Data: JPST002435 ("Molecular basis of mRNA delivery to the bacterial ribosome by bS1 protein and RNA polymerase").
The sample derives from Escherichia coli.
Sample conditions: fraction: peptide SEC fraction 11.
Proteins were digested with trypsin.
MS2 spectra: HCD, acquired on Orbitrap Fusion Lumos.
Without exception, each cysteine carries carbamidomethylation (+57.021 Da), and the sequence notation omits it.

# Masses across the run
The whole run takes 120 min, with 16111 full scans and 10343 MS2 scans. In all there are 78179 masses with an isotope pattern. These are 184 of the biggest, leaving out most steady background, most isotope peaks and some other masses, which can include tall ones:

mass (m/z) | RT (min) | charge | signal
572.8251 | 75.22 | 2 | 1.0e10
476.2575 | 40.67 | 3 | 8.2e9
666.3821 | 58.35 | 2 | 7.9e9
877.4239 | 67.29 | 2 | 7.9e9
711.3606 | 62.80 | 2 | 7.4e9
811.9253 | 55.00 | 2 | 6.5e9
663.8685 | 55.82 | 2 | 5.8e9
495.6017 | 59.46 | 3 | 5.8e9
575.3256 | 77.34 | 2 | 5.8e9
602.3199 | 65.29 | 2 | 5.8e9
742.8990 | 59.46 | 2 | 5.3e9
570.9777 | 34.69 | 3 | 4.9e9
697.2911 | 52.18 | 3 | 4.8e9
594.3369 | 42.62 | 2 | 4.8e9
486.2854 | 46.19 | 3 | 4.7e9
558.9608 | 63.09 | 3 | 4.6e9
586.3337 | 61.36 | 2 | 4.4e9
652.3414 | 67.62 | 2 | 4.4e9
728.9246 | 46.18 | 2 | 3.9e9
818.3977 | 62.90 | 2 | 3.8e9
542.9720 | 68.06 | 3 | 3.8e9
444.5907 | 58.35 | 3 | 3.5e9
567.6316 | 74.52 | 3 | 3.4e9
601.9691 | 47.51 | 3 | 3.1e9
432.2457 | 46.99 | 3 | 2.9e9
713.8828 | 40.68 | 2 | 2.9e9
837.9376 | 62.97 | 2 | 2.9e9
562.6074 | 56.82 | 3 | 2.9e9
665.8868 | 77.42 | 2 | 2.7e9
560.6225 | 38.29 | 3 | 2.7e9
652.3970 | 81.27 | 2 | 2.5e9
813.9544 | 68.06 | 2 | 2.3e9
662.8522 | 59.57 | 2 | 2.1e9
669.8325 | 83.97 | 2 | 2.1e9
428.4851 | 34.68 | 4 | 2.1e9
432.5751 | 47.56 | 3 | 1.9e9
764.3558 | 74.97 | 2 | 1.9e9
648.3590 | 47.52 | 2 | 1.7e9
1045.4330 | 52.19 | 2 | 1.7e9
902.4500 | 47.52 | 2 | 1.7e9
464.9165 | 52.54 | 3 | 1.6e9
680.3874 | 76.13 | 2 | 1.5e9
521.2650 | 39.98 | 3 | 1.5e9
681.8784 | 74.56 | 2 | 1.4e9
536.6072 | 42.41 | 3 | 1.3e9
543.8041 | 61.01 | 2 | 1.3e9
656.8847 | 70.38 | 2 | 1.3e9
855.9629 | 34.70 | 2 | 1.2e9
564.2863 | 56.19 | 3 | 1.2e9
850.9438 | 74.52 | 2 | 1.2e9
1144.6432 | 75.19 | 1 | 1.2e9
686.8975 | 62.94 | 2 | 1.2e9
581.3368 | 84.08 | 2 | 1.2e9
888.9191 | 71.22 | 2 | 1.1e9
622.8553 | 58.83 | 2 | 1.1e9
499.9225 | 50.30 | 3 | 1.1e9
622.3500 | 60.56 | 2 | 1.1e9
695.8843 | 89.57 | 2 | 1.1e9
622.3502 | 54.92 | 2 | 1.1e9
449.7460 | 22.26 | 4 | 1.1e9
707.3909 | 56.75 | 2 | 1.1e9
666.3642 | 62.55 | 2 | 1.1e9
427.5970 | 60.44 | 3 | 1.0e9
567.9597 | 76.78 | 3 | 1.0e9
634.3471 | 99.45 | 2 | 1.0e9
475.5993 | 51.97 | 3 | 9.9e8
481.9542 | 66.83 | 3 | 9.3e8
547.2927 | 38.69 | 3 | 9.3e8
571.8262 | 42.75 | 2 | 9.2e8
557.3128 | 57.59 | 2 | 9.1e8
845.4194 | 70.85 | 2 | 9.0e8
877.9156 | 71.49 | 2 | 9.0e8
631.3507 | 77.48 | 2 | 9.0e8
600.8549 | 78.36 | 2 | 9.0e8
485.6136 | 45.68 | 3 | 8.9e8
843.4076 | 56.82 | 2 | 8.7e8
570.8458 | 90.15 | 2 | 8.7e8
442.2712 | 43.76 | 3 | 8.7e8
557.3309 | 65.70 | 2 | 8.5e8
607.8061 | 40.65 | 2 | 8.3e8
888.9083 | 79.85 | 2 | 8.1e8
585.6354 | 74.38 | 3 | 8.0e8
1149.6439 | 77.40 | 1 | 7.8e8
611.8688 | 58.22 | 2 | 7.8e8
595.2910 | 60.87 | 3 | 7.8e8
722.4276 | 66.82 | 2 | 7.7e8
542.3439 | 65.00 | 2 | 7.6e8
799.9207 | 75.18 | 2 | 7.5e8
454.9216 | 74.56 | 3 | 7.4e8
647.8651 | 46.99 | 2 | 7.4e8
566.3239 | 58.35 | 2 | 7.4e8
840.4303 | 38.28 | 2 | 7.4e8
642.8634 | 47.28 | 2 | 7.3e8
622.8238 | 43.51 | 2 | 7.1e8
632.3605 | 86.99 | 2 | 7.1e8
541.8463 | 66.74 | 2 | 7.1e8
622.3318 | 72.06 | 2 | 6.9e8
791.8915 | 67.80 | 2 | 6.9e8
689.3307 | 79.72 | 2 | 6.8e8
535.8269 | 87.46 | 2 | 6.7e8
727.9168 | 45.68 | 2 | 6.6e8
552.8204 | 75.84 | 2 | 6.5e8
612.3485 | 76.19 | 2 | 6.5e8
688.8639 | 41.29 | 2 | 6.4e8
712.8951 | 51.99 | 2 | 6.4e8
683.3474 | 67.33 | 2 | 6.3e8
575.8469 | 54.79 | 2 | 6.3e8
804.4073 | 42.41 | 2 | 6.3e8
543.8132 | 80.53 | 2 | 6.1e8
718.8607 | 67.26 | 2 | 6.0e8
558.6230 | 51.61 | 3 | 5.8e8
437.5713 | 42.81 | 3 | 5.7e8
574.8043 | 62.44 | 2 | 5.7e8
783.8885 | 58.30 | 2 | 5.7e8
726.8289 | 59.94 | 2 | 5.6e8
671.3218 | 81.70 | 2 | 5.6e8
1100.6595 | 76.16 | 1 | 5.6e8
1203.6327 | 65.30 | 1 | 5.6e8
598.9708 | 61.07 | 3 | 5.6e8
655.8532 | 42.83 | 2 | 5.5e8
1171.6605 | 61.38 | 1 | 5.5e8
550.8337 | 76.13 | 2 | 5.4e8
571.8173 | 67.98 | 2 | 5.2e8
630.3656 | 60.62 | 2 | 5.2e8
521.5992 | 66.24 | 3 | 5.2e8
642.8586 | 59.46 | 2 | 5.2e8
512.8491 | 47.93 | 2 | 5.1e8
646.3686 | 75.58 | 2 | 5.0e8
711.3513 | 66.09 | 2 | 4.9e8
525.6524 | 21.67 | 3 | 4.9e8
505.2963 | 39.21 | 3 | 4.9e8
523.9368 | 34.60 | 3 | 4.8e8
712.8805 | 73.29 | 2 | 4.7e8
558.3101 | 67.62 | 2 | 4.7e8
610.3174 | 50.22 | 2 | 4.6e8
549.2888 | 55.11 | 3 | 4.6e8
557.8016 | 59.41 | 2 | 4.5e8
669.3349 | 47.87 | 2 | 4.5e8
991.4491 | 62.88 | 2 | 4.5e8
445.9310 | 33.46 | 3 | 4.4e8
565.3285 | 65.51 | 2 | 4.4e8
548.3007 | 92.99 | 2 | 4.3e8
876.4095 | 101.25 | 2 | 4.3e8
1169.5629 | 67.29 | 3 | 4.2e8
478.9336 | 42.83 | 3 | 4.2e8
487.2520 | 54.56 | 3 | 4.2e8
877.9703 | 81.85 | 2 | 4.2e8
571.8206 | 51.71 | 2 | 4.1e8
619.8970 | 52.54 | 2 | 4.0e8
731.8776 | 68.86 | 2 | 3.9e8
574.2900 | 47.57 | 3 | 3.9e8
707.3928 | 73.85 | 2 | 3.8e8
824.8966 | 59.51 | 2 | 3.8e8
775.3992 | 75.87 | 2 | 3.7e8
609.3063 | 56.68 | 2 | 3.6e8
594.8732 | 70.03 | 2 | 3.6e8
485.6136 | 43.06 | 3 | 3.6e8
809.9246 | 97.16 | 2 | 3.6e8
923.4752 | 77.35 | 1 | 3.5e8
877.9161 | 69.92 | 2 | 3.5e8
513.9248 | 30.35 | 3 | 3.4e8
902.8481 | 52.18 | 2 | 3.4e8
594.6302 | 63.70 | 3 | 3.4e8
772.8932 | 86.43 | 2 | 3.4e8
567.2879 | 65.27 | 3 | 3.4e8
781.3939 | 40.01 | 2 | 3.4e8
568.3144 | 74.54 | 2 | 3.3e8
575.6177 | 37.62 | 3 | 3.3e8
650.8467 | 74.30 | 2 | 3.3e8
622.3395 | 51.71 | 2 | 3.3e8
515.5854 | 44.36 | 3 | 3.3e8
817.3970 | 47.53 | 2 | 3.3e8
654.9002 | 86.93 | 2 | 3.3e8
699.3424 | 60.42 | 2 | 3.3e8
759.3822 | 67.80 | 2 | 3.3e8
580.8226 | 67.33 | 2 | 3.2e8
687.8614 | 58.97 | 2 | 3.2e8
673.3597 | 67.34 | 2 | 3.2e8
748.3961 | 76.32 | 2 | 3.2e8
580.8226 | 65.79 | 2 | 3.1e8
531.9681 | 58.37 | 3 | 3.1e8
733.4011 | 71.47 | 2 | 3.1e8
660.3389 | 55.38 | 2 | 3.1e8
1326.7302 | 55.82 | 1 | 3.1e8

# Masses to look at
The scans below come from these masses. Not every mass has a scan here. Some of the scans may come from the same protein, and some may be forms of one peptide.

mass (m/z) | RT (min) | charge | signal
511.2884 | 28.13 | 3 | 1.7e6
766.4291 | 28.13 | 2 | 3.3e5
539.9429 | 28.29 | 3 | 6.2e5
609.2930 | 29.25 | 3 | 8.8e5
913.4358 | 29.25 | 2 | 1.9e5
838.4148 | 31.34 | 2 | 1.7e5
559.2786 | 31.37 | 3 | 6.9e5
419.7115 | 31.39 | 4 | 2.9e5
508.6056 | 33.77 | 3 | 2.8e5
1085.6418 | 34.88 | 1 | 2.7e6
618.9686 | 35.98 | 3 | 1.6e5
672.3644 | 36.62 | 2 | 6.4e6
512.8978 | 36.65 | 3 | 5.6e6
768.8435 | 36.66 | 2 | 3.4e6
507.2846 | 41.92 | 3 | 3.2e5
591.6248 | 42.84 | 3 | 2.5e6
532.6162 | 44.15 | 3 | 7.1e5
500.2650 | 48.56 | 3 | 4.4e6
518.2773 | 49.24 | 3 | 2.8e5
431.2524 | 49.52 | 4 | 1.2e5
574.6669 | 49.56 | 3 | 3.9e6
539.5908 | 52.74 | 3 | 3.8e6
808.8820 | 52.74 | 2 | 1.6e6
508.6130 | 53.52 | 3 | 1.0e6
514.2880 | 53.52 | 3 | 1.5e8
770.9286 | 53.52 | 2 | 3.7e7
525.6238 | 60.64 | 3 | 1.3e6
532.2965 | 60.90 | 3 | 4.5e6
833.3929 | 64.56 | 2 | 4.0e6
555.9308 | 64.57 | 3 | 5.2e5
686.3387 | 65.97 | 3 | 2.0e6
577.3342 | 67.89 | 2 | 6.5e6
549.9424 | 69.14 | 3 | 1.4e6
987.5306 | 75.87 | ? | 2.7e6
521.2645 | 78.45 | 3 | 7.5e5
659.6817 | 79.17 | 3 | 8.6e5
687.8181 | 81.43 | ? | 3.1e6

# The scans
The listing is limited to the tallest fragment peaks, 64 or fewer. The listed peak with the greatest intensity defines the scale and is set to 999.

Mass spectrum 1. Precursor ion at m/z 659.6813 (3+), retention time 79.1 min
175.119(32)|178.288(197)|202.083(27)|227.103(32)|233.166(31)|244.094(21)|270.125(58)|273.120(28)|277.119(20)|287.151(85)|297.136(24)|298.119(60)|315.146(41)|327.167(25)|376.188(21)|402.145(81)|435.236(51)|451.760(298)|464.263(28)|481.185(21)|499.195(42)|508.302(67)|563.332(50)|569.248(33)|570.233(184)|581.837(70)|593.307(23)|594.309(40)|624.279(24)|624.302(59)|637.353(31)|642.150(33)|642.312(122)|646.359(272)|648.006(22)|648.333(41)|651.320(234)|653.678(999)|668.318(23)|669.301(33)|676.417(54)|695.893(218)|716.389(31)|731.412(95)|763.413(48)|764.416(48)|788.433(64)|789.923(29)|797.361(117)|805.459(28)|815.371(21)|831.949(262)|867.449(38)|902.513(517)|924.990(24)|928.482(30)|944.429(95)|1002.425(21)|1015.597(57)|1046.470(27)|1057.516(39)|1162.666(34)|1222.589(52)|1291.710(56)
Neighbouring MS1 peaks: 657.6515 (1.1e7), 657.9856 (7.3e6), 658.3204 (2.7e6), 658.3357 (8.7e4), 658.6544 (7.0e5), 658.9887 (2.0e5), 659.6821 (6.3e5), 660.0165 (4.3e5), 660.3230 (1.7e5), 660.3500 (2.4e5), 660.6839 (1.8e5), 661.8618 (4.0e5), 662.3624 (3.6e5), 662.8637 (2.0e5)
Hits:
#1 QWSNAVEFLPEIKPYR 99%
Protein: tRNA U34 carboxymethyltransferase (cmoB, Q8XCH5)
Marked peaks:
175.12: y1
435.24: y3
563.33: y4
676.42: y5
805.46: y6
902.51: y7
451.76: y7 2+
1015.60: y8
508.30: y8 2+
1162.67: y9
581.84: y9 2+
1291.71: y10
646.36: y10 2+
695.89: y11 2+
731.41: y12 2+
788.43: y13 2+
831.95: y14 2+
924.99: y15 2+
315.15: b2
815.37: b7
637.35: y10-H2O 2+
297.14: b2-H2O
298.12: b2-NH3
499.20: b4-NH3
569.25: b5-H2O
570.23: b5-NH3
668.32: b6-H2O
669.30: b6-NH3
797.36: b7-H2O
944.43: b8-H2O
1057.52: b9-H2O
287.15: a2
653.68: parent-H2O 3+
202.08: int(SN)
227.10: int(PE)
273.12: int(SNA)
277.12: int(EF)
376.19: int(VEF)

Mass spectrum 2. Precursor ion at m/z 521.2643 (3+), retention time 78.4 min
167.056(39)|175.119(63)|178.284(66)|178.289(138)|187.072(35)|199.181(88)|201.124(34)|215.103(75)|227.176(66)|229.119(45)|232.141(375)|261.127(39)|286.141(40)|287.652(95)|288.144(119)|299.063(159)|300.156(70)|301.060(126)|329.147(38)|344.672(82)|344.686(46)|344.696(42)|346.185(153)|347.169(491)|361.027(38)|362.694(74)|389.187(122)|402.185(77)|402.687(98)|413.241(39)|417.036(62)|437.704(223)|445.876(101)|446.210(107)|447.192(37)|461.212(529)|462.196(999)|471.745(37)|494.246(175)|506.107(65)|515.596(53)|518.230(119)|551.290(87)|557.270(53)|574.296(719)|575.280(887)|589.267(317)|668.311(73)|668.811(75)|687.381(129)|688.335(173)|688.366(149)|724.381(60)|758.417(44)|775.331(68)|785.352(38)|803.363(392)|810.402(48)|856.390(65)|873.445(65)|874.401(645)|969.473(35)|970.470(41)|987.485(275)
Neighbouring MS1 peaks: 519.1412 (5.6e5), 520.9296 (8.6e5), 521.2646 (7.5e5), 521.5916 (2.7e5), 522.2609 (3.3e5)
Hits:
#1 M[Oxidation]LQEAVDALLDNGR selected as M+1 90%
Protein: DNA-directed RNA polymerase subunit beta' (rpoC, P0A8T8)
Marked peaks:
175.12: y1
232.14: y2
346.19: y3
461.21: y4
574.30: y5
287.65: y5 2+
687.38: y6
758.42: y7
873.45: y8
261.13: b2
389.19: b3
518.23: b4
589.27: b5
688.34: b6
803.36: b7
874.40: b8
987.49: b9
557.27: y5-NH3
785.35: b7-H2O
810.40: b8-CH4SO
856.39: b8-H2O
969.47: b9-H2O
187.07: int(DA)
199.18: int(LL-CO)
201.12: int(LD-CO)
215.10: int(VD)
227.18: int(LL)
229.12: int(LD)
286.14: int(AVD)
300.16: int(EAV)
329.15: int(QEA)
413.24: int(DALL)
970.47: b9-H2O iso1

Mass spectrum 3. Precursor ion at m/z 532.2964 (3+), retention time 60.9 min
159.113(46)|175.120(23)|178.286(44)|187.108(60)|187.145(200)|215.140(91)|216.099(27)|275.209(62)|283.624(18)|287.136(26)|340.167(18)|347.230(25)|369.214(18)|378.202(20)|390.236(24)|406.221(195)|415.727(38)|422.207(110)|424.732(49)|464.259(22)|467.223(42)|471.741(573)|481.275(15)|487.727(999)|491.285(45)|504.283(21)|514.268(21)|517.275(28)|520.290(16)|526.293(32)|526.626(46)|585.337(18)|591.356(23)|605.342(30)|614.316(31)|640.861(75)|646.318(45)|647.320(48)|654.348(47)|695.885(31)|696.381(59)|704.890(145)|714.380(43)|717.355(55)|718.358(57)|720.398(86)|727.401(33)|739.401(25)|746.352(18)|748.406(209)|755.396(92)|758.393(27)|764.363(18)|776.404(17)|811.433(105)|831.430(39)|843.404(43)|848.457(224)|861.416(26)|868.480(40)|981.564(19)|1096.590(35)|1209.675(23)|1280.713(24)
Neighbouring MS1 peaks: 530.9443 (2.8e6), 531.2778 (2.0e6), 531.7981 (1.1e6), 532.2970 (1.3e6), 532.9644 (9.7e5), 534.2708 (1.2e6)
Hits:
#1 VSQALDILTYTN[Deamidated]KK 99%
Protein: Large ribosomal subunit protein uL22 (rplV, P61177)
Marked peaks:
275.21: y2
390.24: y3
491.29: y4
654.35: y5
755.40: y6
378.20: y6 2+
868.48: y7
981.56: y8
1096.59: y9
1209.68: y10
605.34: y10 2+
1280.71: y11
640.86: y11 2+
704.89: y12 2+
748.41: y13 2+
187.11: b2
614.32: b6
727.40: b7
695.89: y12-H2O 2+
696.38: y12-NH3 2+
739.40: y13-H2O 2+
481.28: b5-H2O
159.11: a2
526.29: parent-H2O 3+
526.63: parent-NH3 3+
287.14: int(SQA)

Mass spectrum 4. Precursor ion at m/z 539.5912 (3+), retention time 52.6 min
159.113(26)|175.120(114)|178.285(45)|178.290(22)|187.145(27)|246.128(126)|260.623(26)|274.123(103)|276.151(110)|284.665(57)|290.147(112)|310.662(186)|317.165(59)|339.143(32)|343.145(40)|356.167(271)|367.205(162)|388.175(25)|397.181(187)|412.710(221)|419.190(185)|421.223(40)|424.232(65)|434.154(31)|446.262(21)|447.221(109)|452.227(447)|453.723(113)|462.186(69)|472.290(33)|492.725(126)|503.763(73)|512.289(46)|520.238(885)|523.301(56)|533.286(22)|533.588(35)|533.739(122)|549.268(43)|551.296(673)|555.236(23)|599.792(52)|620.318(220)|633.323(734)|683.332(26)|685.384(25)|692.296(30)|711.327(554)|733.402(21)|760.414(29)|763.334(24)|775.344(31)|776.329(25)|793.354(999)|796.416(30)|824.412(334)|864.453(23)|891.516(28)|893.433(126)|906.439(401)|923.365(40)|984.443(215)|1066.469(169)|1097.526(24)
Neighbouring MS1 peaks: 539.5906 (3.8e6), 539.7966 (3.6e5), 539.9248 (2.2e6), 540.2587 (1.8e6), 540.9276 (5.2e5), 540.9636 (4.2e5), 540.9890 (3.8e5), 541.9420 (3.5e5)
Hits:
#1 HGSGIVCLCITEDR 99%
Protein: 3,4-dihydroxy-2-butanone 4-phosphate synthase (ribB, P0A7J1)
Marked peaks:
175.12: y1
290.15: y2
419.19: y3
520.24: y4
260.62: y4 2+
633.32: y5
317.17: y5 2+
793.35: y6
397.18: y6 2+
906.44: y7
453.72: y7 2+
1066.47: y8
533.74: y8 2+
339.14: b4
452.23: b5
551.30: b6
276.15: b6 2+
711.33: b7
356.17: b7 2+
824.41: b8
412.71: b8 2+
984.44: b9
492.73: b9 2+
1097.53: b10
549.27: b10 2+
599.79: b11 2+
775.34: y6-H2O
776.33: y6-NH3
388.18: y6-H2O 2+
533.29: b6-H2O
424.23: a5
523.30: a6
683.33: a7
796.42: a8
533.59: parent-H2O 3+
246.13: int(CL-CO)
274.12: int(CL)
434.15: int(CLC)

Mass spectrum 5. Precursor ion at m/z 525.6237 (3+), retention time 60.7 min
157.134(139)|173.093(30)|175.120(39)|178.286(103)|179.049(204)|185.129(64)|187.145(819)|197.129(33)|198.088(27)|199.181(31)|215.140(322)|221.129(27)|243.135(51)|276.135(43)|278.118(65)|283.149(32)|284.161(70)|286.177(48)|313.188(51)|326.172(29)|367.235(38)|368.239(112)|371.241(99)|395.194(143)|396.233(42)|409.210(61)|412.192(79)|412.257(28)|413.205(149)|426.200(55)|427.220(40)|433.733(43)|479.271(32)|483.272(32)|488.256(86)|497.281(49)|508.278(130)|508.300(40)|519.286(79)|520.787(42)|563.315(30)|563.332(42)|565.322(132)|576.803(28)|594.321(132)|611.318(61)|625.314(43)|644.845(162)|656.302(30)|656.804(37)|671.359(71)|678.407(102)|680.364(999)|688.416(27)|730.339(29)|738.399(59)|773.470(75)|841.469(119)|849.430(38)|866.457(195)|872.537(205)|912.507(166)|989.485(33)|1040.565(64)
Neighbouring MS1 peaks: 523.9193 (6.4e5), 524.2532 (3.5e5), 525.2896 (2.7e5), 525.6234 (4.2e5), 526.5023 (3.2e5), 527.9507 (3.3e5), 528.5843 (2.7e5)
Hits:
#1 TIATFQAYLGHPVR selected as M+1 99%
Protein: Uncharacterized protein YciW (yciW, P76035)
Marked peaks:
175.12: y1
371.24: y3
508.30: y4
565.32: y5
678.41: y6
841.47: y7
912.51: y8
1040.57: y9
520.79: y9 2+
594.32: y10 2+
644.85: y11 2+
680.36: y12 2+
215.14: b2
286.18: b3
671.36: y12-H2O 2+
197.13: b2-H2O
187.15: a2
519.29: parent-H2O 3+
157.13: int(IA-CO)
173.09: int(AT)
185.13: int(IA)
276.14: int(FQ)

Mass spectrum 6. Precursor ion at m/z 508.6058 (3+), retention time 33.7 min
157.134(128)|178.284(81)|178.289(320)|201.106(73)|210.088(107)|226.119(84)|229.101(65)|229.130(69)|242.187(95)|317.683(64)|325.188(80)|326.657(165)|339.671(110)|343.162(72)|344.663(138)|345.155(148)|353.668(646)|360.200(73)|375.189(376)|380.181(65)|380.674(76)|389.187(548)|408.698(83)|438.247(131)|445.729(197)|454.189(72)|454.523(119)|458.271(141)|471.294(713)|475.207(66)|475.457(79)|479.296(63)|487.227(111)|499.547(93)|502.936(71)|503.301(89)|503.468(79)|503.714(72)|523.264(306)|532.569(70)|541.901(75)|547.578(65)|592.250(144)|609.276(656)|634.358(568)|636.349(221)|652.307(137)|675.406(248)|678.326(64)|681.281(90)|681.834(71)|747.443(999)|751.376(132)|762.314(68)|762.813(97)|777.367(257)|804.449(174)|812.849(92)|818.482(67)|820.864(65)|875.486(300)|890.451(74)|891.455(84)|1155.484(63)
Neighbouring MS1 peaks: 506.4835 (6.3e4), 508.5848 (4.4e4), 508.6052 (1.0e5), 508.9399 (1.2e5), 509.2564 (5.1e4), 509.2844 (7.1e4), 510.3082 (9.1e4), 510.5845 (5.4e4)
Hits:
#1 QTHAGNPALYPQVK 90%
Protein: Transposase InsG for insertion sequence element IS4 (insG, P03835)
Marked peaks:
471.29: y4
634.36: y5
317.68: y5 2+
747.44: y6
818.48: y7
458.27: y8 2+
609.28: b6
353.67: b7 2+
777.37: b8
389.19: b8 2+
890.45: b9
445.73: b9 2+
592.25: b6-NH3
344.66: b7-H2O 2+
345.16: b7-NH3 2+
380.18: b8-H2O 2+
380.67: b8-NH3 2+
226.12: int(PQ)
325.19: int(PQV)
891.46: b9 iso1

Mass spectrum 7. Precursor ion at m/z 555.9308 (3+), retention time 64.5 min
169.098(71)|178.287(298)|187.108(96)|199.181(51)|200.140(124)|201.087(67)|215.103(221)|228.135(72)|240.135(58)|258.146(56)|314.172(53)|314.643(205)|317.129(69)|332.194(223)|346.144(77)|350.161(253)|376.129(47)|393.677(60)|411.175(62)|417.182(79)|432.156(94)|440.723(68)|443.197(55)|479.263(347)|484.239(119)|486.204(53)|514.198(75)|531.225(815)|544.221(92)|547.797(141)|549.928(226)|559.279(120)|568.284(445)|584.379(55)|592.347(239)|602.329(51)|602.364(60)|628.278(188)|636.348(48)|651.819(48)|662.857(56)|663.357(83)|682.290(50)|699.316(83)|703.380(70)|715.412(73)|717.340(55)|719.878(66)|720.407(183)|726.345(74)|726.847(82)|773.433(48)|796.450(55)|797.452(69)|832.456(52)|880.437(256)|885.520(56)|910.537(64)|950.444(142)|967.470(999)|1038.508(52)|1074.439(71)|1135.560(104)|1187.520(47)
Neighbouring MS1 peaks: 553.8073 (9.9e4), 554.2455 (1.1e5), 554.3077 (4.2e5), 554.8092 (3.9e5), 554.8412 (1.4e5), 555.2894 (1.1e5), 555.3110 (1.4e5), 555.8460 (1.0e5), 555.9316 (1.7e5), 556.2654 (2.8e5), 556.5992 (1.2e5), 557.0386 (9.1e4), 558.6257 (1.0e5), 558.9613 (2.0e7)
Hits:
#1 VDMANPASCQLFGQK 99%
Protein: HTH-type transcriptional regulatory protein TyrR (tyrR, P07604)
Marked peaks:
332.19: y3
479.26: y4
240.14: y4 2+
592.35: y5
720.41: y6
880.44: y7
440.72: y7 2+
967.47: y8
484.24: y8 2+
1038.51: y9
1135.56: y10
568.28: y10 2+
726.35: y13 2+
215.10: b2
346.14: b3
417.18: b4
531.23: b5
628.28: b6
699.32: b7
1074.44: b10
1187.52: b11
258.15: y2-NH3
703.38: y6-NH3
950.44: y8-NH3
559.28: y10-H2O 2+
651.82: y12-H2O 2+
717.34: y13-H2O 2+
514.20: b5-NH3
682.29: b7-NH3
187.11: a2
549.93: parent-H2O 3+
169.10: int(PA)
317.13: int(MAN)
376.13: int(SCQ)
432.16: int(DMAN)
544.22: int(PASCQ)
726.85: y13 2+ iso1

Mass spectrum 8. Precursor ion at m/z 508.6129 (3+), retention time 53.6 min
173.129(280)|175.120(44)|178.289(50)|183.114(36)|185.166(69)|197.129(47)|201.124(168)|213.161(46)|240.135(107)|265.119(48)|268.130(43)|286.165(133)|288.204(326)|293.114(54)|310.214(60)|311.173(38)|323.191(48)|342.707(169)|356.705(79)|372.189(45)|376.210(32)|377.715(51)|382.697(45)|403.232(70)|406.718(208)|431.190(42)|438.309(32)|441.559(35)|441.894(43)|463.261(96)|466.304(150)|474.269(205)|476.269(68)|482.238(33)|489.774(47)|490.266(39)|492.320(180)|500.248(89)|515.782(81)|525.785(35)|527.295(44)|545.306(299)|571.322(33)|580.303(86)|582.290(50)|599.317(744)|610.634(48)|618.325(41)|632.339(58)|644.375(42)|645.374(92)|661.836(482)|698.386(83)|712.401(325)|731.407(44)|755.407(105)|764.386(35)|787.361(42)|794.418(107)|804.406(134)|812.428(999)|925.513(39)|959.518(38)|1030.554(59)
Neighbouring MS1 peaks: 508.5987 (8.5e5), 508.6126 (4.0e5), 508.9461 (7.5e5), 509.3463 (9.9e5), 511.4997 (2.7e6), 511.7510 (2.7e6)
Hits:
#1 GADKQVIGQ[Ammonia-loss]VAADLR 75%
Protein: Large ribosomal subunit protein uL6 (rplF, P0AG57), if the peptide is right
Marked peaks:
175.12: y1
288.20: y2
403.23: y3
474.27: y4
545.31: y5
644.38: y6
755.41: y7
812.43: y8
406.72: y8 2+
925.51: y9
463.26: y9 2+
698.39: y13 2+
372.19: b4
500.25: b5
599.32: b6
712.40: b7
356.71: b7 2+
490.27: b10 2+
525.79: b11 2+
527.30: y5-H2O
794.42: y8-H2O
482.24: b5-H2O
582.29: b6-NH3
376.21: b8-H2O 2+
571.32: a6
185.17: int(VI-CO)
213.16: int(VI)
268.13: int(GQ[Ammonia-loss]V)

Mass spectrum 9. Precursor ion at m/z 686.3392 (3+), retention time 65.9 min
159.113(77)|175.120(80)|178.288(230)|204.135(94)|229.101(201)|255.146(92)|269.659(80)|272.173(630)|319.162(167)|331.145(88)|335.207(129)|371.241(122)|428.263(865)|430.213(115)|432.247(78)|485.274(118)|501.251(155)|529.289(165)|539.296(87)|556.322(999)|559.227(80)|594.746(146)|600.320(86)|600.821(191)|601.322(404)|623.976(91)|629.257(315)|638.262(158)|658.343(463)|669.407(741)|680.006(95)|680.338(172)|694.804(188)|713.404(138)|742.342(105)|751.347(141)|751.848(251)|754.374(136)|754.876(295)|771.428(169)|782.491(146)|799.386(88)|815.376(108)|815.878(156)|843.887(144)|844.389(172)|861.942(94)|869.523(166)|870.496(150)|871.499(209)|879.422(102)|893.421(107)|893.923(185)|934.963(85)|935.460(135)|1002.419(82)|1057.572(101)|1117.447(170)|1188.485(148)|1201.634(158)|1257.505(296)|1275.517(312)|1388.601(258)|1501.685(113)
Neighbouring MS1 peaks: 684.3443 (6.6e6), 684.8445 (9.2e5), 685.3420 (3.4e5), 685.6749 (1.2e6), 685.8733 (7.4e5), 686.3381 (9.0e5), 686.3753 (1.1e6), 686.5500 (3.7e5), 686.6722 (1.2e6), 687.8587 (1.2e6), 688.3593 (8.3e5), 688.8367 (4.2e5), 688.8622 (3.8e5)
Hits:
#1 STDYRDTYDASLLQGVPR 99%
Protein: NADPH-dependent 7-cyano-7-deazaguanine reductase (queF, Q8X6S9)
Marked peaks:
175.12: y1
272.17: y2
371.24: y3
428.26: y4
556.32: y5
669.41: y6
335.21: y6 2+
782.49: y7
869.52: y8
934.96: y16 2+
1002.42: b8
1117.45: b9
559.23: b9 2+
1188.49: b10
594.75: b10 2+
1275.52: b11
638.26: b11 2+
1388.60: b12
694.80: b12 2+
1501.69: b13
751.35: b13 2+
815.38: b14 2+
843.89: b15 2+
893.42: b16 2+
255.15: y2-NH3
539.30: y5-NH3
1201.63: y11-NH3
600.82: y11-H2O 2+
601.32: y11-NH3 2+
1257.51: b11-H2O
629.26: b11-H2O 2+
742.34: b13-H2O 2+
680.34: parent-H2O 3+
751.85: b13 2+ iso1
815.88: b14 2+ iso1
844.39: b15 2+ iso1
893.92: b16 2+ iso1
935.46: y16 2+ iso1

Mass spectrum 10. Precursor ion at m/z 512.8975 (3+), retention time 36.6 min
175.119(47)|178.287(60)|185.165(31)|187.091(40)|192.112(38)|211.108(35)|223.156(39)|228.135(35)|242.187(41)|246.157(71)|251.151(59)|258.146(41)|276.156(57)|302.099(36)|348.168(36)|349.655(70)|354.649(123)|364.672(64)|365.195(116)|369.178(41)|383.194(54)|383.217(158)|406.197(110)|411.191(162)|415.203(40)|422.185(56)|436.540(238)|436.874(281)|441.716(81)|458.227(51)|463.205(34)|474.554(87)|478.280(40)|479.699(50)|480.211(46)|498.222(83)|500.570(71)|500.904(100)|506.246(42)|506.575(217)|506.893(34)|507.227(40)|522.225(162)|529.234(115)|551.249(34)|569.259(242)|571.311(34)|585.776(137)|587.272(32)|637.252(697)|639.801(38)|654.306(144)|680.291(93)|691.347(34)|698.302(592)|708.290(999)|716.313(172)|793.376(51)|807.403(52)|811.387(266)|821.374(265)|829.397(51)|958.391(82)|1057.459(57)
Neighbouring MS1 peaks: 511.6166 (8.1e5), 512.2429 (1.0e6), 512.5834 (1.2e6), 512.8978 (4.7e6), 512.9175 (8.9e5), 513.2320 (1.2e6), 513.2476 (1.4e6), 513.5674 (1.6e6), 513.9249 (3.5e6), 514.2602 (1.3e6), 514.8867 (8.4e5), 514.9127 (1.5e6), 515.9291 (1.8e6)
Hits:
#1 EEKEAELADDMEK 99%
Protein: Host-nuclease inhibitor protein Gam of bacteriphage BP-933W (gamW, A0A6M7H0U4)
Marked peaks:
276.16: y2
522.23: y4
637.25: y5
708.29: y6
354.65: y6 2+
821.37: y7
411.19: y7 2+
639.80: y11 2+
587.27: b5
716.31: b6
829.40: b7
415.20: b7 2+
258.15: y2-H2O
369.18: b3-H2O
498.22: b4-H2O
569.26: b5-H2O
698.30: b6-H2O
349.66: b6-H2O 2+
811.39: b7-H2O
406.20: b7-H2O 2+
441.72: b8-H2O 2+
506.89: parent-H2O 3+
507.23: parent-NH3 3+
302.10: int(ADD)
458.23: int(EKEA)

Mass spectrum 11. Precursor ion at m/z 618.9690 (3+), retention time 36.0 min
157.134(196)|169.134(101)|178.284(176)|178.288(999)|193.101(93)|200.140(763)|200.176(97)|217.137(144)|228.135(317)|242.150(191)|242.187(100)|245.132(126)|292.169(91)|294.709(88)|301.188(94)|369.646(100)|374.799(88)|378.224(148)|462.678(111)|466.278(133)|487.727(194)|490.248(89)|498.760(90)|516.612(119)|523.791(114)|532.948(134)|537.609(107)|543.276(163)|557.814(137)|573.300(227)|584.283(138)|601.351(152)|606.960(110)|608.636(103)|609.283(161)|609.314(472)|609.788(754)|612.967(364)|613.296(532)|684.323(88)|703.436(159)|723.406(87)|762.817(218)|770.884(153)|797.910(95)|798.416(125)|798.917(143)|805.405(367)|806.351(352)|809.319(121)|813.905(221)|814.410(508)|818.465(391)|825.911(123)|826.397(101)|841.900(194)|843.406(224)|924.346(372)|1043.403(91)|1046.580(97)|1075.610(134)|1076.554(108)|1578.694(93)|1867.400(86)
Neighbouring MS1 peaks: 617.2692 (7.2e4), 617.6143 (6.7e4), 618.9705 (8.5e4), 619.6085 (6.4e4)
Hits:
#1 NAEHNDGADIDDLKVTK 90%
Protein: Large ribosomal subunit protein uL22 (rplV, P61177)
Marked peaks:
294.71: y5 2+
703.44: y6
818.47: y7
466.28: y8 2+
1046.58: y9
523.79: y9 2+
770.88: y14 2+
369.65: b7 2+
809.32: b8
924.35: b9
462.68: b9 2+
826.40: y15-H2O 2+
612.97: parent-H2O 3+
613.30: parent-NH3 3+

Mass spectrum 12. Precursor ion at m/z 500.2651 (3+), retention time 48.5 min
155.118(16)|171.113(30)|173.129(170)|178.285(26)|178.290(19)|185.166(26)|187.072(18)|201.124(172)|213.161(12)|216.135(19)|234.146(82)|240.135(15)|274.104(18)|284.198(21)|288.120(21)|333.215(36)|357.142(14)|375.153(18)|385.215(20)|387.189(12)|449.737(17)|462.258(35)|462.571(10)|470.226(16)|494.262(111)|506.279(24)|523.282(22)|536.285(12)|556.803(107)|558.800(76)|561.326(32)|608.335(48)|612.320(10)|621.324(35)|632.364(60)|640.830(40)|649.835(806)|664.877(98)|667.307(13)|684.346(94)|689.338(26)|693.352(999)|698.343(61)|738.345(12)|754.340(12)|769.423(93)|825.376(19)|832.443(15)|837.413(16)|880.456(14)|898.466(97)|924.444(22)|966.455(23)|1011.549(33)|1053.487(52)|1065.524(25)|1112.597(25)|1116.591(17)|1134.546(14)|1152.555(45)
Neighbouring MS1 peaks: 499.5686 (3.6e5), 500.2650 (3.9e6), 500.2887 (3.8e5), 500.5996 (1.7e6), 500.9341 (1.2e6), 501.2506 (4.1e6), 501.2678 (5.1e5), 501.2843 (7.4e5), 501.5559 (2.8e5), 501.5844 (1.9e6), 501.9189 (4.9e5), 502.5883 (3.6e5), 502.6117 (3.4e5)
Hits:
#1 LSGETLEHAVEVSK 99%
Protein: Uncharacterized protein YjaG (yjaG, P32680)
Marked peaks:
234.15: y2
333.22: y3
462.26: y4
561.33: y5
632.36: y6
769.42: y7
385.22: y7 2+
898.47: y8
449.74: y8 2+
1011.55: y9
506.28: y9 2+
1112.60: y10
556.80: y10 2+
621.32: y11 2+
649.84: y12 2+
693.35: y13 2+
462.57: y13 3+
201.12: b2
387.19: b4
216.14: y2-H2O
880.46: y8-H2O
612.32: y11-H2O 2+
640.83: y12-H2O 2+
684.35: y13-H2O 2+
240.14: b3-H2O
470.23: b5-H2O
173.13: a2
494.26: parent-H2O 3+
171.11: int(AV)
187.07: int(GE)
274.10: int(SGE)
288.12: int(GET)
375.15: int(SGET)

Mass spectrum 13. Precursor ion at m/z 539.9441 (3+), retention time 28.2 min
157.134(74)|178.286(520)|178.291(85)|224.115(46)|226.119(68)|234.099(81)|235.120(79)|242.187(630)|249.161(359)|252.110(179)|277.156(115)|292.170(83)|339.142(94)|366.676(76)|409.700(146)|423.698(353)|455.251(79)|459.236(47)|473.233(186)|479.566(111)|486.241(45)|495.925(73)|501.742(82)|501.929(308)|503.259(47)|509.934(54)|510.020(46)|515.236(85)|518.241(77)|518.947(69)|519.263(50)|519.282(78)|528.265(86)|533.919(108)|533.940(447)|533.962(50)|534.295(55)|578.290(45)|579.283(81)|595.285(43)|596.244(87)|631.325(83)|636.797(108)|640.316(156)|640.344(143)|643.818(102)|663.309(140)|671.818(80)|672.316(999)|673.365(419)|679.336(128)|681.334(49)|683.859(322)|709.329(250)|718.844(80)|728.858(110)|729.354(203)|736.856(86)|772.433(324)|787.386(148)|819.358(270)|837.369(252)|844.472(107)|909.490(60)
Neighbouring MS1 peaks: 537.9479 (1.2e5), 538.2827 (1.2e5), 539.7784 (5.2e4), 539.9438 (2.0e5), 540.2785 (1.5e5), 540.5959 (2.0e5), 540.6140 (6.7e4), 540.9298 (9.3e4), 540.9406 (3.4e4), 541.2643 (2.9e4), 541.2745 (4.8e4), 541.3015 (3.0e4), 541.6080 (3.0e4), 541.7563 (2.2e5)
Hits:
#1 GGHSGGE[Methyl]IHVGLGNANK 90%
Protein: Cytosol non-specific dipeptidase (pepD, P15288)
Marked peaks:
503.26: y5
673.37: y7
772.43: y8
909.49: y9
455.25: y9 2+
640.34: y13 2+
683.86: y14 2+
501.93: y15 3+
252.11: b3
339.14: b4
596.24: b7
709.33: b8
423.70: b9 2+
473.23: b10 2+
501.74: b11 2+
643.82: b14 2+
679.34: b15 2+
234.10: b3-H2O
224.12: a3
681.33: a8
533.94: parent-H2O 3+

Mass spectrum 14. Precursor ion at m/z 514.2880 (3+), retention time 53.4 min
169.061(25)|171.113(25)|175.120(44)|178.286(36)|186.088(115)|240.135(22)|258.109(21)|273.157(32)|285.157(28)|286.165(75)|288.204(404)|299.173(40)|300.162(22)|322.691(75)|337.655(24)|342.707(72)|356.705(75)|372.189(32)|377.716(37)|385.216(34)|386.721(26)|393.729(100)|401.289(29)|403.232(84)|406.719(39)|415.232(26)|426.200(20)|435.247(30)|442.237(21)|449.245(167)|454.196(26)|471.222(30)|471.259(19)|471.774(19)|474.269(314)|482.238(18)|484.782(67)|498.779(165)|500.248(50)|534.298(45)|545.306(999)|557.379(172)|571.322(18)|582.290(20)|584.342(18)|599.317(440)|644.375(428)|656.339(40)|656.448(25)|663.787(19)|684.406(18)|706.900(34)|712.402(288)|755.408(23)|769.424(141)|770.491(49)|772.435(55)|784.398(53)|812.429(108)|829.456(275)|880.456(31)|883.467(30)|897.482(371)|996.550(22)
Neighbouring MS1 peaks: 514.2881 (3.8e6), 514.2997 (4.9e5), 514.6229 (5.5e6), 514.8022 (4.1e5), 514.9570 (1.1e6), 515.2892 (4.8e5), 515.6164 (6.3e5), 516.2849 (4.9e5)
Hits:
#1 GADKQVIGQVAADLR 99%
Protein: Large ribosomal subunit protein uL6 (rplF, P0AG57)
Marked peaks:
175.12: y1
288.20: y2
403.23: y3
474.27: y4
545.31: y5
273.16: y5 2+
644.38: y6
322.69: y6 2+
772.44: y7
386.72: y7 2+
829.46: y8
415.23: y8 2+
471.77: y9 2+
706.90: y13 2+
372.19: b4
500.25: b5
599.32: b6
300.16: b6 2+
712.40: b7
356.71: b7 2+
769.42: b8
385.22: b8 2+
897.48: b9
449.25: b9 2+
996.55: b10
498.78: b10 2+
534.30: b11 2+
755.41: y7-NH3
377.72: y7-H2O 2+
812.43: y8-NH3
406.72: y8-NH3 2+
482.24: b5-H2O
582.29: b6-NH3
880.46: b9-NH3
571.32: a6
684.41: a7
171.11: int(IG)
186.09: int(GQ)
258.11: int(AAD)
285.16: int(GQV)
299.17: int(IGQ)
471.26: int(DKQV)

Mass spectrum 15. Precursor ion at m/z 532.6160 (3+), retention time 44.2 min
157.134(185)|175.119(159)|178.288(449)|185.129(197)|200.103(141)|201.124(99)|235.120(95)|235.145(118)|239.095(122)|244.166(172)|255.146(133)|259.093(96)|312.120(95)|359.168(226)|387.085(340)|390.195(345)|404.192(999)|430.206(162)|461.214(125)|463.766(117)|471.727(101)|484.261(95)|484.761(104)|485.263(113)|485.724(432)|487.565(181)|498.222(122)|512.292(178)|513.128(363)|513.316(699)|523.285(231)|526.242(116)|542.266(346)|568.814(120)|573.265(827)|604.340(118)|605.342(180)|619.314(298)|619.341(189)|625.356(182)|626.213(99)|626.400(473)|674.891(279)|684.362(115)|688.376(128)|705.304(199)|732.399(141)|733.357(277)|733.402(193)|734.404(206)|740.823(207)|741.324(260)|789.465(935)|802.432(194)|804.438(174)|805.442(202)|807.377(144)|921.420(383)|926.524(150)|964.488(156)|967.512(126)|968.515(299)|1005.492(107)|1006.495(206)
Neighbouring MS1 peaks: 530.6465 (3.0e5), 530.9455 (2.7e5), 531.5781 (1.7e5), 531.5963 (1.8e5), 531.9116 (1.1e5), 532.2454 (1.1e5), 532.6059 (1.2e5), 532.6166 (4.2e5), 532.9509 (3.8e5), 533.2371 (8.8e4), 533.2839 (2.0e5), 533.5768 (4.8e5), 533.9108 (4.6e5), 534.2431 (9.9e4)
Hits:
#1 RSDAE[Methyl]PHYLPQLR 90%
Protein: Cell division topological specificity factor (minE, P0A736)
Marked peaks:
175.12: y1
513.32: y4
626.40: y5
789.47: y6
926.52: y7
463.77: y7 2+
512.29: y8 2+
619.34: y10 2+
359.17: b3
430.21: b4
573.27: b5
807.38: b7
404.19: b7 2+
485.72: b8 2+
542.27: b9 2+
235.12: int(PH)

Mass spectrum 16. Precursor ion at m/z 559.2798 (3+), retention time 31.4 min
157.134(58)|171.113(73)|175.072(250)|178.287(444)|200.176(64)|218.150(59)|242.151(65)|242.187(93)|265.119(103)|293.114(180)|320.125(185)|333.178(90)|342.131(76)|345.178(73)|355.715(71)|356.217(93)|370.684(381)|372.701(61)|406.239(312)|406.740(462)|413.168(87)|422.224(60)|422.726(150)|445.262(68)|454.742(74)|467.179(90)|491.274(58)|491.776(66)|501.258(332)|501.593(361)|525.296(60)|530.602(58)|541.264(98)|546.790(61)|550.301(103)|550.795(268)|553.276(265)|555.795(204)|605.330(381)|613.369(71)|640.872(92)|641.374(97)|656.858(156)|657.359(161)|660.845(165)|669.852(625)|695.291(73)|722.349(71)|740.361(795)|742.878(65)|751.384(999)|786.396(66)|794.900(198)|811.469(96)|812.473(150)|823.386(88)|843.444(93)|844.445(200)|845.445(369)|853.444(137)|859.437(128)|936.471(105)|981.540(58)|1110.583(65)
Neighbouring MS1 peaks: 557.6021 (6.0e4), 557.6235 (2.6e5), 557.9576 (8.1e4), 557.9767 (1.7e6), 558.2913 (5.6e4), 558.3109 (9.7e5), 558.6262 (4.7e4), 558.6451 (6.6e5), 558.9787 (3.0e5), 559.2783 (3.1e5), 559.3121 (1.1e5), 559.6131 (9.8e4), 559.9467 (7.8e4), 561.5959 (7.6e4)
Hits:
#1 SSYEVEKLPEEHTK 99%
Protein: Uncharacterized protein YciW (yciW, P76035)
Marked peaks:
740.36: y6
370.68: y6 2+
853.44: y7
981.54: y8
491.27: y8 2+
1110.58: y9
555.80: y9 2+
605.33: y10 2+
669.85: y11 2+
751.38: y12 2+
501.26: y12 3+
794.90: y13 2+
175.07: b2
467.18: b4
695.29: b6
823.39: b7
936.47: b8
722.35: y6-H2O
546.79: y9-H2O 2+
660.85: y11-H2O 2+
320.13: b3-H2O
553.28: parent-H2O 3+
242.19: int(KL)
265.12: int(YE-CO)
293.11: int(YE)
491.78: y8 2+ iso1
501.59: y12 3+ iso1

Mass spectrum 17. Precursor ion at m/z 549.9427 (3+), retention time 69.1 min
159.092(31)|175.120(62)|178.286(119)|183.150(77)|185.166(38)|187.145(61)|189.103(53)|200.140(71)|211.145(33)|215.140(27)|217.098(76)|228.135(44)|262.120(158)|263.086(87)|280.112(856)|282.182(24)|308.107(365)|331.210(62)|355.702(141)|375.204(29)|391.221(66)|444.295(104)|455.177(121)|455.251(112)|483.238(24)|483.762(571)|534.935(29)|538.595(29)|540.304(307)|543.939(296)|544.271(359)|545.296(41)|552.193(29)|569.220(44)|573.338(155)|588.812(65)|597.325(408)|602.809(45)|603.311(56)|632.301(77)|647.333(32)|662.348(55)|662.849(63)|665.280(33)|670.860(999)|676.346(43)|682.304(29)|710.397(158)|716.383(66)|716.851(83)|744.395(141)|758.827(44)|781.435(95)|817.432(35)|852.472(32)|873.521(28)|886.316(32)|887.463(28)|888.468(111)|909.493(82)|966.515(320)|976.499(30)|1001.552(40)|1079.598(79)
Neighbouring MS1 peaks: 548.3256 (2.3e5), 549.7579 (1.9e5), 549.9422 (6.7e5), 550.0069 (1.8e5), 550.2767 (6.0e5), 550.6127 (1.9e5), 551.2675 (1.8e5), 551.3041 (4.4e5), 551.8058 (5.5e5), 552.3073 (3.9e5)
Hits:
#1 CFFNLGGAAHEIGVR 99%
Protein: tRNA sulfurtransferase (thiI, Q8XE74)
Marked peaks:
175.12: y1
331.21: y3
444.30: y4
573.34: y5
710.40: y6
355.70: y6 2+
781.44: y7
391.22: y7 2+
852.47: y8
909.49: y9
455.25: y9 2+
966.52: y10
483.76: y10 2+
1079.60: y11
540.30: y11 2+
597.33: y12 2+
670.86: y13 2+
744.40: y14 2+
308.11: b2
455.18: b3
569.22: b4
682.30: b5
588.81: y12-NH3 2+
662.35: y13-NH3 2+
552.19: b4-NH3
665.28: b5-NH3
280.11: a2
543.94: parent-H2O 3+
544.27: parent-NH3 3+
200.14: int(NL-CO)
228.14: int(NL)
262.12: int(FN)
375.20: int(FNL)
662.85: y13-NH3 2+ iso1

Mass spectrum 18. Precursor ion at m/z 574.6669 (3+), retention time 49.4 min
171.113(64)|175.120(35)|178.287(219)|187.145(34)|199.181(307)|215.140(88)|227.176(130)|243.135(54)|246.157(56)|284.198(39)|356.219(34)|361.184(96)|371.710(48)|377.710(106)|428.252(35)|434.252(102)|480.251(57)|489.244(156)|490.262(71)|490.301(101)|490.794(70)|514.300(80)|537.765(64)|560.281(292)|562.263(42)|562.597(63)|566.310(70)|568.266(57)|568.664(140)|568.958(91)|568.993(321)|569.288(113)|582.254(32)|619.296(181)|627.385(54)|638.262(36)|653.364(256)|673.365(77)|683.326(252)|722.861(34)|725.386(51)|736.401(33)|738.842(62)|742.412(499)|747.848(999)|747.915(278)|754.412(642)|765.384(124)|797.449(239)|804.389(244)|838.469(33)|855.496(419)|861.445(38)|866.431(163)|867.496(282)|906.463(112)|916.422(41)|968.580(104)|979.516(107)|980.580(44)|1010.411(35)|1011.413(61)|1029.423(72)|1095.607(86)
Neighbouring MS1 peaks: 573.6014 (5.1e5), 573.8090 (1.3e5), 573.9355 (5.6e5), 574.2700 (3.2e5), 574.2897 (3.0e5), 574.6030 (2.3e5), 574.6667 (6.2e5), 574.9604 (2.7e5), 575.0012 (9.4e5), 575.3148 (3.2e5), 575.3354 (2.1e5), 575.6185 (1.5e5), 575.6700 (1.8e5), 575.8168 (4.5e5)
Hits:
#1 KVSQALDILTYTNKK 99%
Protein: Large ribosomal subunit protein uL22 (rplV, P61177)
Marked peaks:
490.30: y4
653.36: y5
754.41: y6
377.71: y6 2+
867.50: y7
434.25: y7 2+
980.58: y8
490.79: y8 2+
1095.61: y9
747.92: y13 2+
797.45: y14 2+
514.30: b5
627.39: b6
742.41: b7
371.71: b7 2+
855.50: b8
428.25: b8 2+
968.58: b9
736.40: y6-H2O
725.39: b7-NH3
838.47: b8-NH3
568.66: parent-H2O 3+
568.99: parent-NH3 3+
187.15: int(LT-CO)
199.18: int(IL-CO)
215.14: int(LT)
227.18: int(IL)
Looks chimeric with: EM[Oxidation]LEHMASTLAQGER (3+), giving y1 175.12, y3 361.18, y4 489.24, y5 560.28, y6 673.37, y8 861.45

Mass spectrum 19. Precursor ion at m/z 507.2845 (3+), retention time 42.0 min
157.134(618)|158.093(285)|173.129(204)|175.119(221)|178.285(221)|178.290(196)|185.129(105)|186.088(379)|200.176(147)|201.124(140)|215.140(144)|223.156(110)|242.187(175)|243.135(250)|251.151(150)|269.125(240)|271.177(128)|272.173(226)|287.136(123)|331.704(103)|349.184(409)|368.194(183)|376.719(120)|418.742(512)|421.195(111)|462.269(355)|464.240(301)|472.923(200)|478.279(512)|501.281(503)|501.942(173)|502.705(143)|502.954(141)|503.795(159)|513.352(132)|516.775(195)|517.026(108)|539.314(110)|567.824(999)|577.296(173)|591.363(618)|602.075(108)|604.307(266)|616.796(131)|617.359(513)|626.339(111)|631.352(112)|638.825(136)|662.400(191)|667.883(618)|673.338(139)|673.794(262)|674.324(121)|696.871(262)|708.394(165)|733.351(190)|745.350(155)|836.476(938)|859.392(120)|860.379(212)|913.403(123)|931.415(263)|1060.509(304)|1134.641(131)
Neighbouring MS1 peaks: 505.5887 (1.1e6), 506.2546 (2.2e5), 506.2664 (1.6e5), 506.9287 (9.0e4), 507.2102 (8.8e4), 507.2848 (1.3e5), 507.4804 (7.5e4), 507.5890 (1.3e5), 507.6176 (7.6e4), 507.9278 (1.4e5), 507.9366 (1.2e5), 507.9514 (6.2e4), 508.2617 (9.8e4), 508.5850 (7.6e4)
Hits:
#1 NATVGAGLPINHTVR 99%
Protein: Bifunctional aspartokinase/homoserine dehydrogenase 2 (metL, P00562)
Marked peaks:
175.12: y1
626.34: y5
836.48: y7
418.74: y7 2+
503.80: y9 2+
539.31: y10 2+
1134.64: y11
567.82: y11 2+
617.36: y12 2+
667.88: y13 2+
186.09: b2
287.14: b3
269.13: b3-H2O
368.19: b4-H2O
158.09: a2
501.28: parent-H2O 3+

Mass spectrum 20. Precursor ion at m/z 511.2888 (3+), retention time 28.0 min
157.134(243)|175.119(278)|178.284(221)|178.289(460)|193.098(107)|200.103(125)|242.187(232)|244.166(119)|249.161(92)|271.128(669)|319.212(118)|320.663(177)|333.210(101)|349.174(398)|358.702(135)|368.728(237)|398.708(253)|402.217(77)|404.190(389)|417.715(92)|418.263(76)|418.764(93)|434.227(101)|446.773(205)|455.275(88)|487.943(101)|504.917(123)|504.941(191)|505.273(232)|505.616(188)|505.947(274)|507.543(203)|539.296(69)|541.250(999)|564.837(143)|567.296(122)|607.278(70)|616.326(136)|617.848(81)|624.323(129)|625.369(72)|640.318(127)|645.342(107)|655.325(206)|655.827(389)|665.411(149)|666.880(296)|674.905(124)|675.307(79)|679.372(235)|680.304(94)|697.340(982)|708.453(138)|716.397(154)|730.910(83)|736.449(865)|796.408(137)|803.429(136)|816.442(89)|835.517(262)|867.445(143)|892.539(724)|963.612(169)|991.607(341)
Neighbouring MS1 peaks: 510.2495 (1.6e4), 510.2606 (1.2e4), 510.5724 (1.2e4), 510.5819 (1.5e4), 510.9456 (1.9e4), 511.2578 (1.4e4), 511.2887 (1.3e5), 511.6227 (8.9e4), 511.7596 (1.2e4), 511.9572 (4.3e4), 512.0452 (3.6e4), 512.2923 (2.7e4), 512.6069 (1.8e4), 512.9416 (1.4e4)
Hits:
#1 AQVRPLAVGVHNDR 99%
Protein: Bifunctional aspartokinase/homoserine dehydrogenase 2 (metL, P00562)
Marked peaks:
175.12: y1
404.19: y3
541.25: y4
271.13: y4 2+
640.32: y5
320.66: y5 2+
697.34: y6
349.17: y6 2+
796.41: y7
398.71: y7 2+
867.45: y8
434.23: y8 2+
539.30: y10 2+
666.88: y12 2+
730.91: y13 2+
200.10: b2
455.28: b4
665.41: b6
333.21: b6 2+
736.45: b7
368.73: b7 2+
835.52: b8
418.26: b8 2+
892.54: b9
446.77: b9 2+
991.61: b10
564.84: b11 2+
679.37: b13 2+
708.45: a7
963.61: a10
505.62: parent-NH3 3+
505.95: parent-NH3 3+ iso1

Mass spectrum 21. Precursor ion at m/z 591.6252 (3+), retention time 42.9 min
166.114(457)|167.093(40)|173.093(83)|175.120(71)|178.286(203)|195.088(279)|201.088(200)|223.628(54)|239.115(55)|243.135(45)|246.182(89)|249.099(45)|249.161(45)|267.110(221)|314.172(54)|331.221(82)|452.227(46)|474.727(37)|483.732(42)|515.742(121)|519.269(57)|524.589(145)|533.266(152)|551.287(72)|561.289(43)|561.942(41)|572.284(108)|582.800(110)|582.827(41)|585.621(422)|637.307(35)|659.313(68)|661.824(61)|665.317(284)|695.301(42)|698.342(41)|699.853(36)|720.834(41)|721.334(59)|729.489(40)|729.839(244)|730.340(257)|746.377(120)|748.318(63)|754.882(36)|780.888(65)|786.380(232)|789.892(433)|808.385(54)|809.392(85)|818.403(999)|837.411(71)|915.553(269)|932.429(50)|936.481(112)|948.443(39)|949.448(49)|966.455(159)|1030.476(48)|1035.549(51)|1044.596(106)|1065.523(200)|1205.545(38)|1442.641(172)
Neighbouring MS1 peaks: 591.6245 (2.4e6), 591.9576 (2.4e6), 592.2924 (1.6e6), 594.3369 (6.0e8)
Against scan 4, the neutral mass is about 156.10 Da heavier. Shared peaks include scan 4's b5 and y1. Moved by the same mass: that scan's y6 to 949.45 (y7 here).
Hits:
#1 HGSGIVCLCITEDRR 99%
Protein: 3,4-dihydroxy-2-butanone 4-phosphate synthase (ribB, P0A7J1)
Marked peaks:
175.12: y1
331.22: y2
166.11: y2 2+
223.63: y3 2+
949.45: y7
746.38: y12 2+
789.89: y13 2+
818.40: y14 2+
195.09: b2
452.23: b5
1442.64: b13
659.31: y5-NH3
932.43: y7-NH3
1205.55: y9-NH3
780.89: y13-H2O 2+
809.39: y14-H2O 2+
167.09: a2
585.62: parent-H2O 3+

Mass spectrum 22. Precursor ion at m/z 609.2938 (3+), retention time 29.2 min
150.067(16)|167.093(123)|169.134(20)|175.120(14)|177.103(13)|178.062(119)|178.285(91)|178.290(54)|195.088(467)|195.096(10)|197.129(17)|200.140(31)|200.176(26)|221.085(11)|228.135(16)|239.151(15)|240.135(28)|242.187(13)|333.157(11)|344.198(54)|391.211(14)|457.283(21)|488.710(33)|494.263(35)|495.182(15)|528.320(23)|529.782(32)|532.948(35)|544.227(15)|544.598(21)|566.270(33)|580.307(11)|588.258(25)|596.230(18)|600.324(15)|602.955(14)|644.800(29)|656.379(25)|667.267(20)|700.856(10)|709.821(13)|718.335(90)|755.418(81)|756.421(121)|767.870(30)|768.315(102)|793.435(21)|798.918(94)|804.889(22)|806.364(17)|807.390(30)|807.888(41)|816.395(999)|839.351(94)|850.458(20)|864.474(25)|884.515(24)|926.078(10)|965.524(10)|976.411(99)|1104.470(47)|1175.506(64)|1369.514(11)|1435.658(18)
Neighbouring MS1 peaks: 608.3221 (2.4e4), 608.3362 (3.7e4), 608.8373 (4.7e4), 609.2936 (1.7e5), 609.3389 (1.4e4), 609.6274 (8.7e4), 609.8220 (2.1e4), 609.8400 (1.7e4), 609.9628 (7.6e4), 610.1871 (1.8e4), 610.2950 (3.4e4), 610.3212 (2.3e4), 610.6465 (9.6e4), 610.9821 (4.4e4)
Hits:
#1 GHPVFIAQHATATCCR 99%
Protein: Uncharacterized protein YneG (yneG, P76148)
Marked peaks:
175.12: y1
495.18: y3
596.23: y4
667.27: y5
768.32: y6
839.35: y7
976.41: y8
488.71: y8 2+
1104.47: y9
1175.51: y10
588.26: y10 2+
644.80: y11 2+
1435.66: y12
718.34: y12 2+
767.87: y13 2+
816.40: y14 2+
544.60: y14 3+
195.09: b2
391.21: b4
850.46: b8
494.26: b9 2+
529.78: b10 2+
580.31: b11 2+
544.23: y9-NH3 2+
709.82: y12-NH3 2+
807.39: y14-H2O 2+
807.89: y14-NH3 2+
167.09: a2
169.13: int(PV-CO)
197.13: int(PV)
344.20: int(PVF)
457.28: int(PVFI)
528.32: int(PVFIA)
656.38: int(PVFIAQ)

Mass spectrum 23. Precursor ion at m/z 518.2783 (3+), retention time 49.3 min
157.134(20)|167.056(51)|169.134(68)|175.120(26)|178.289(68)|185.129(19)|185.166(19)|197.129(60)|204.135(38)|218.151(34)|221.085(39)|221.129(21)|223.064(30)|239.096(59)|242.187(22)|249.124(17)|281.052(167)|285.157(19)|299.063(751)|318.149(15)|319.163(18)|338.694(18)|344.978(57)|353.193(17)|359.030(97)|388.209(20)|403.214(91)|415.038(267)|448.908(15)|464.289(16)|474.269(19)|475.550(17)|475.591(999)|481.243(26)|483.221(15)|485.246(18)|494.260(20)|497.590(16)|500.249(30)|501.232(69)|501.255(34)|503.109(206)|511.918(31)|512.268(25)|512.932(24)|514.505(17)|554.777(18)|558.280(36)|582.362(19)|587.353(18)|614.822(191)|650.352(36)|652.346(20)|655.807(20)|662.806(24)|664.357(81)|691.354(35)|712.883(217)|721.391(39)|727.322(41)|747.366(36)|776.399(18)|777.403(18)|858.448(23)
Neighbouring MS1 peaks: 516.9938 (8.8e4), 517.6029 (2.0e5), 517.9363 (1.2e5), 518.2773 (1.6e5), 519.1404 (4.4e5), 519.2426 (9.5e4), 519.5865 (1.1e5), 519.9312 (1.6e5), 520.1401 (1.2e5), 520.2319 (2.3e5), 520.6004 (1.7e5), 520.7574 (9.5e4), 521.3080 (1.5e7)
Hits:
#1 GAPVIEQHAADFVAK 99%
Protein: Uncharacterized protein YneG (yneG, P76148)
Marked peaks:
218.15: y2
464.29: y4
650.35: y6
721.39: y7
858.45: y8
558.28: y10 2+
614.82: y11 2+
664.36: y12 2+
712.88: y13 2+
475.59: y13 3+
485.25: y9-NH3 2+
512.27: parent-H2O 3+

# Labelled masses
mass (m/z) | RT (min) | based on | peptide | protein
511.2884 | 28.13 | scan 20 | AQVRPLAVGVHNDR | metL
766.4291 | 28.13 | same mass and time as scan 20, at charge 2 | AQVRPLAVGVHNDR | metL
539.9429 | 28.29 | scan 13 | GGHSGGE[Methyl]IHVGLGNANK | pepD
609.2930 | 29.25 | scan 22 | GHPVFIAQHATATCCR | yneG
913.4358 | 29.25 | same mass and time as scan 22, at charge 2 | GHPVFIAQHATATCCR | yneG
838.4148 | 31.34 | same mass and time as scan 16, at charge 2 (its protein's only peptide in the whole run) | SSYEVEKLPEEHTK | yciW (rests on one peptide)
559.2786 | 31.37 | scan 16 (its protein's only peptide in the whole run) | SSYEVEKLPEEHTK | yciW (rests on one peptide)
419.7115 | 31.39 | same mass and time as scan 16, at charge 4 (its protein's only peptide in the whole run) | SSYEVEKLPEEHTK | yciW (rests on one peptide)
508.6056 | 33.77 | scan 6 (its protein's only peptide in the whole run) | QTHAGNPALYPQVK | insG (rests on one peptide)
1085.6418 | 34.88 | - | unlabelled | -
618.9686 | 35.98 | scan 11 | NAEHNDGADIDDLKVTK | rplV
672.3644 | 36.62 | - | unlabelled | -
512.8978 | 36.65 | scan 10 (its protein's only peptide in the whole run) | EEKEAELADDMEK | gamW (rests on one peptide)
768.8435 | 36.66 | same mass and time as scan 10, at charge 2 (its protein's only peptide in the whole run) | EEKEAELADDMEK | gamW (rests on one peptide)
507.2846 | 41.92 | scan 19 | NATVGAGLPINHTVR | metL
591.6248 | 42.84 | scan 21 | HGSGIVCLCITEDRR | ribB
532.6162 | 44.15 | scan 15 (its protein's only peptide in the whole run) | RSDAE[Methyl]PHYLPQLR | minE (rests on one peptide)
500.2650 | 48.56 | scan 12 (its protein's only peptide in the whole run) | LSGETLEHAVEVSK | yjaG (rests on one peptide)
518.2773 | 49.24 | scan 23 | GAPVIEQHAADFVAK | yneG
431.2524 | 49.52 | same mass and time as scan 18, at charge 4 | KVSQALDILTYTNKK | rplV
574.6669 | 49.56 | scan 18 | KVSQALDILTYTNKK | rplV
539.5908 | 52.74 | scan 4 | HGSGIVCLCITEDR | ribB
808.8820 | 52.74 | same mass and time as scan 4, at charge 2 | HGSGIVCLCITEDR | ribB
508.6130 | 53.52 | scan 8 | GADKQVIGQ[Ammonia-loss]VAADLR (uncertain) | rplF, if the peptide is right
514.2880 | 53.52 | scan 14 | GADKQVIGQVAADLR | rplF
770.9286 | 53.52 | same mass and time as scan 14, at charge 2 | GADKQVIGQVAADLR | rplF
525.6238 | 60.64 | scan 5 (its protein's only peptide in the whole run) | TIATFQAYLGHPVR selected as M+1 | yciW (rests on one peptide)
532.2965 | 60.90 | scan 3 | VSQALDILTYTN[Deamidated]KK | rplV
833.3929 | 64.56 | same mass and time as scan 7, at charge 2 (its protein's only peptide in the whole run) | VDMANPASCQLFGQK | tyrR (rests on one peptide)
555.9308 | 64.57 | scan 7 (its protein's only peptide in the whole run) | VDMANPASCQLFGQK | tyrR (rests on one peptide)
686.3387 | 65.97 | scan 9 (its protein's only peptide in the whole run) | STDYRDTYDASLLQGVPR | queF (rests on one peptide)
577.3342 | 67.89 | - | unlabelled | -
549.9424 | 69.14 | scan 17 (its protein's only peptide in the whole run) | CFFNLGGAAHEIGVR | thiI (rests on one peptide)
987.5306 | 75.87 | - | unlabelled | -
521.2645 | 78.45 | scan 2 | M[Oxidation]LQEAVDALLDNGR selected as M+1 | rpoC
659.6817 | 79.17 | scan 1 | QWSNAVEFLPEIKPYR | cmoB
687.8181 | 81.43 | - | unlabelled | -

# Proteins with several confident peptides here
- Scans 3, 11 and 18: 3 peptides of Large ribosomal subunit protein uL22 (rplV, P61177). These scans cover residues 28-42 and 57-73 of its 110 residues.
- Scans 4 and 21: 2 peptides of 3,4-dihydroxy-2-butanone 4-phosphate synthase (ribB, P0A7J1). These scans cover residues 61-75 of its 217 residues.
- Scans 5 and 16: 2 peptides of Uncharacterized protein YciW (yciW, P76035). These scans cover residues 176-189 and 214-227 of its 375 residues.
- Scans 19 and 20: 2 peptides of Bifunctional aspartokinase/homoserine dehydrogenase 2 (metL, P00562). These scans cover residues 344-357 and 600-614 of its 810 residues.
- Scans 22 and 23: 2 peptides of Uncharacterized protein YneG (yneG, P76148). These scans cover residues 34-48 and 66-81 of its 119 residues.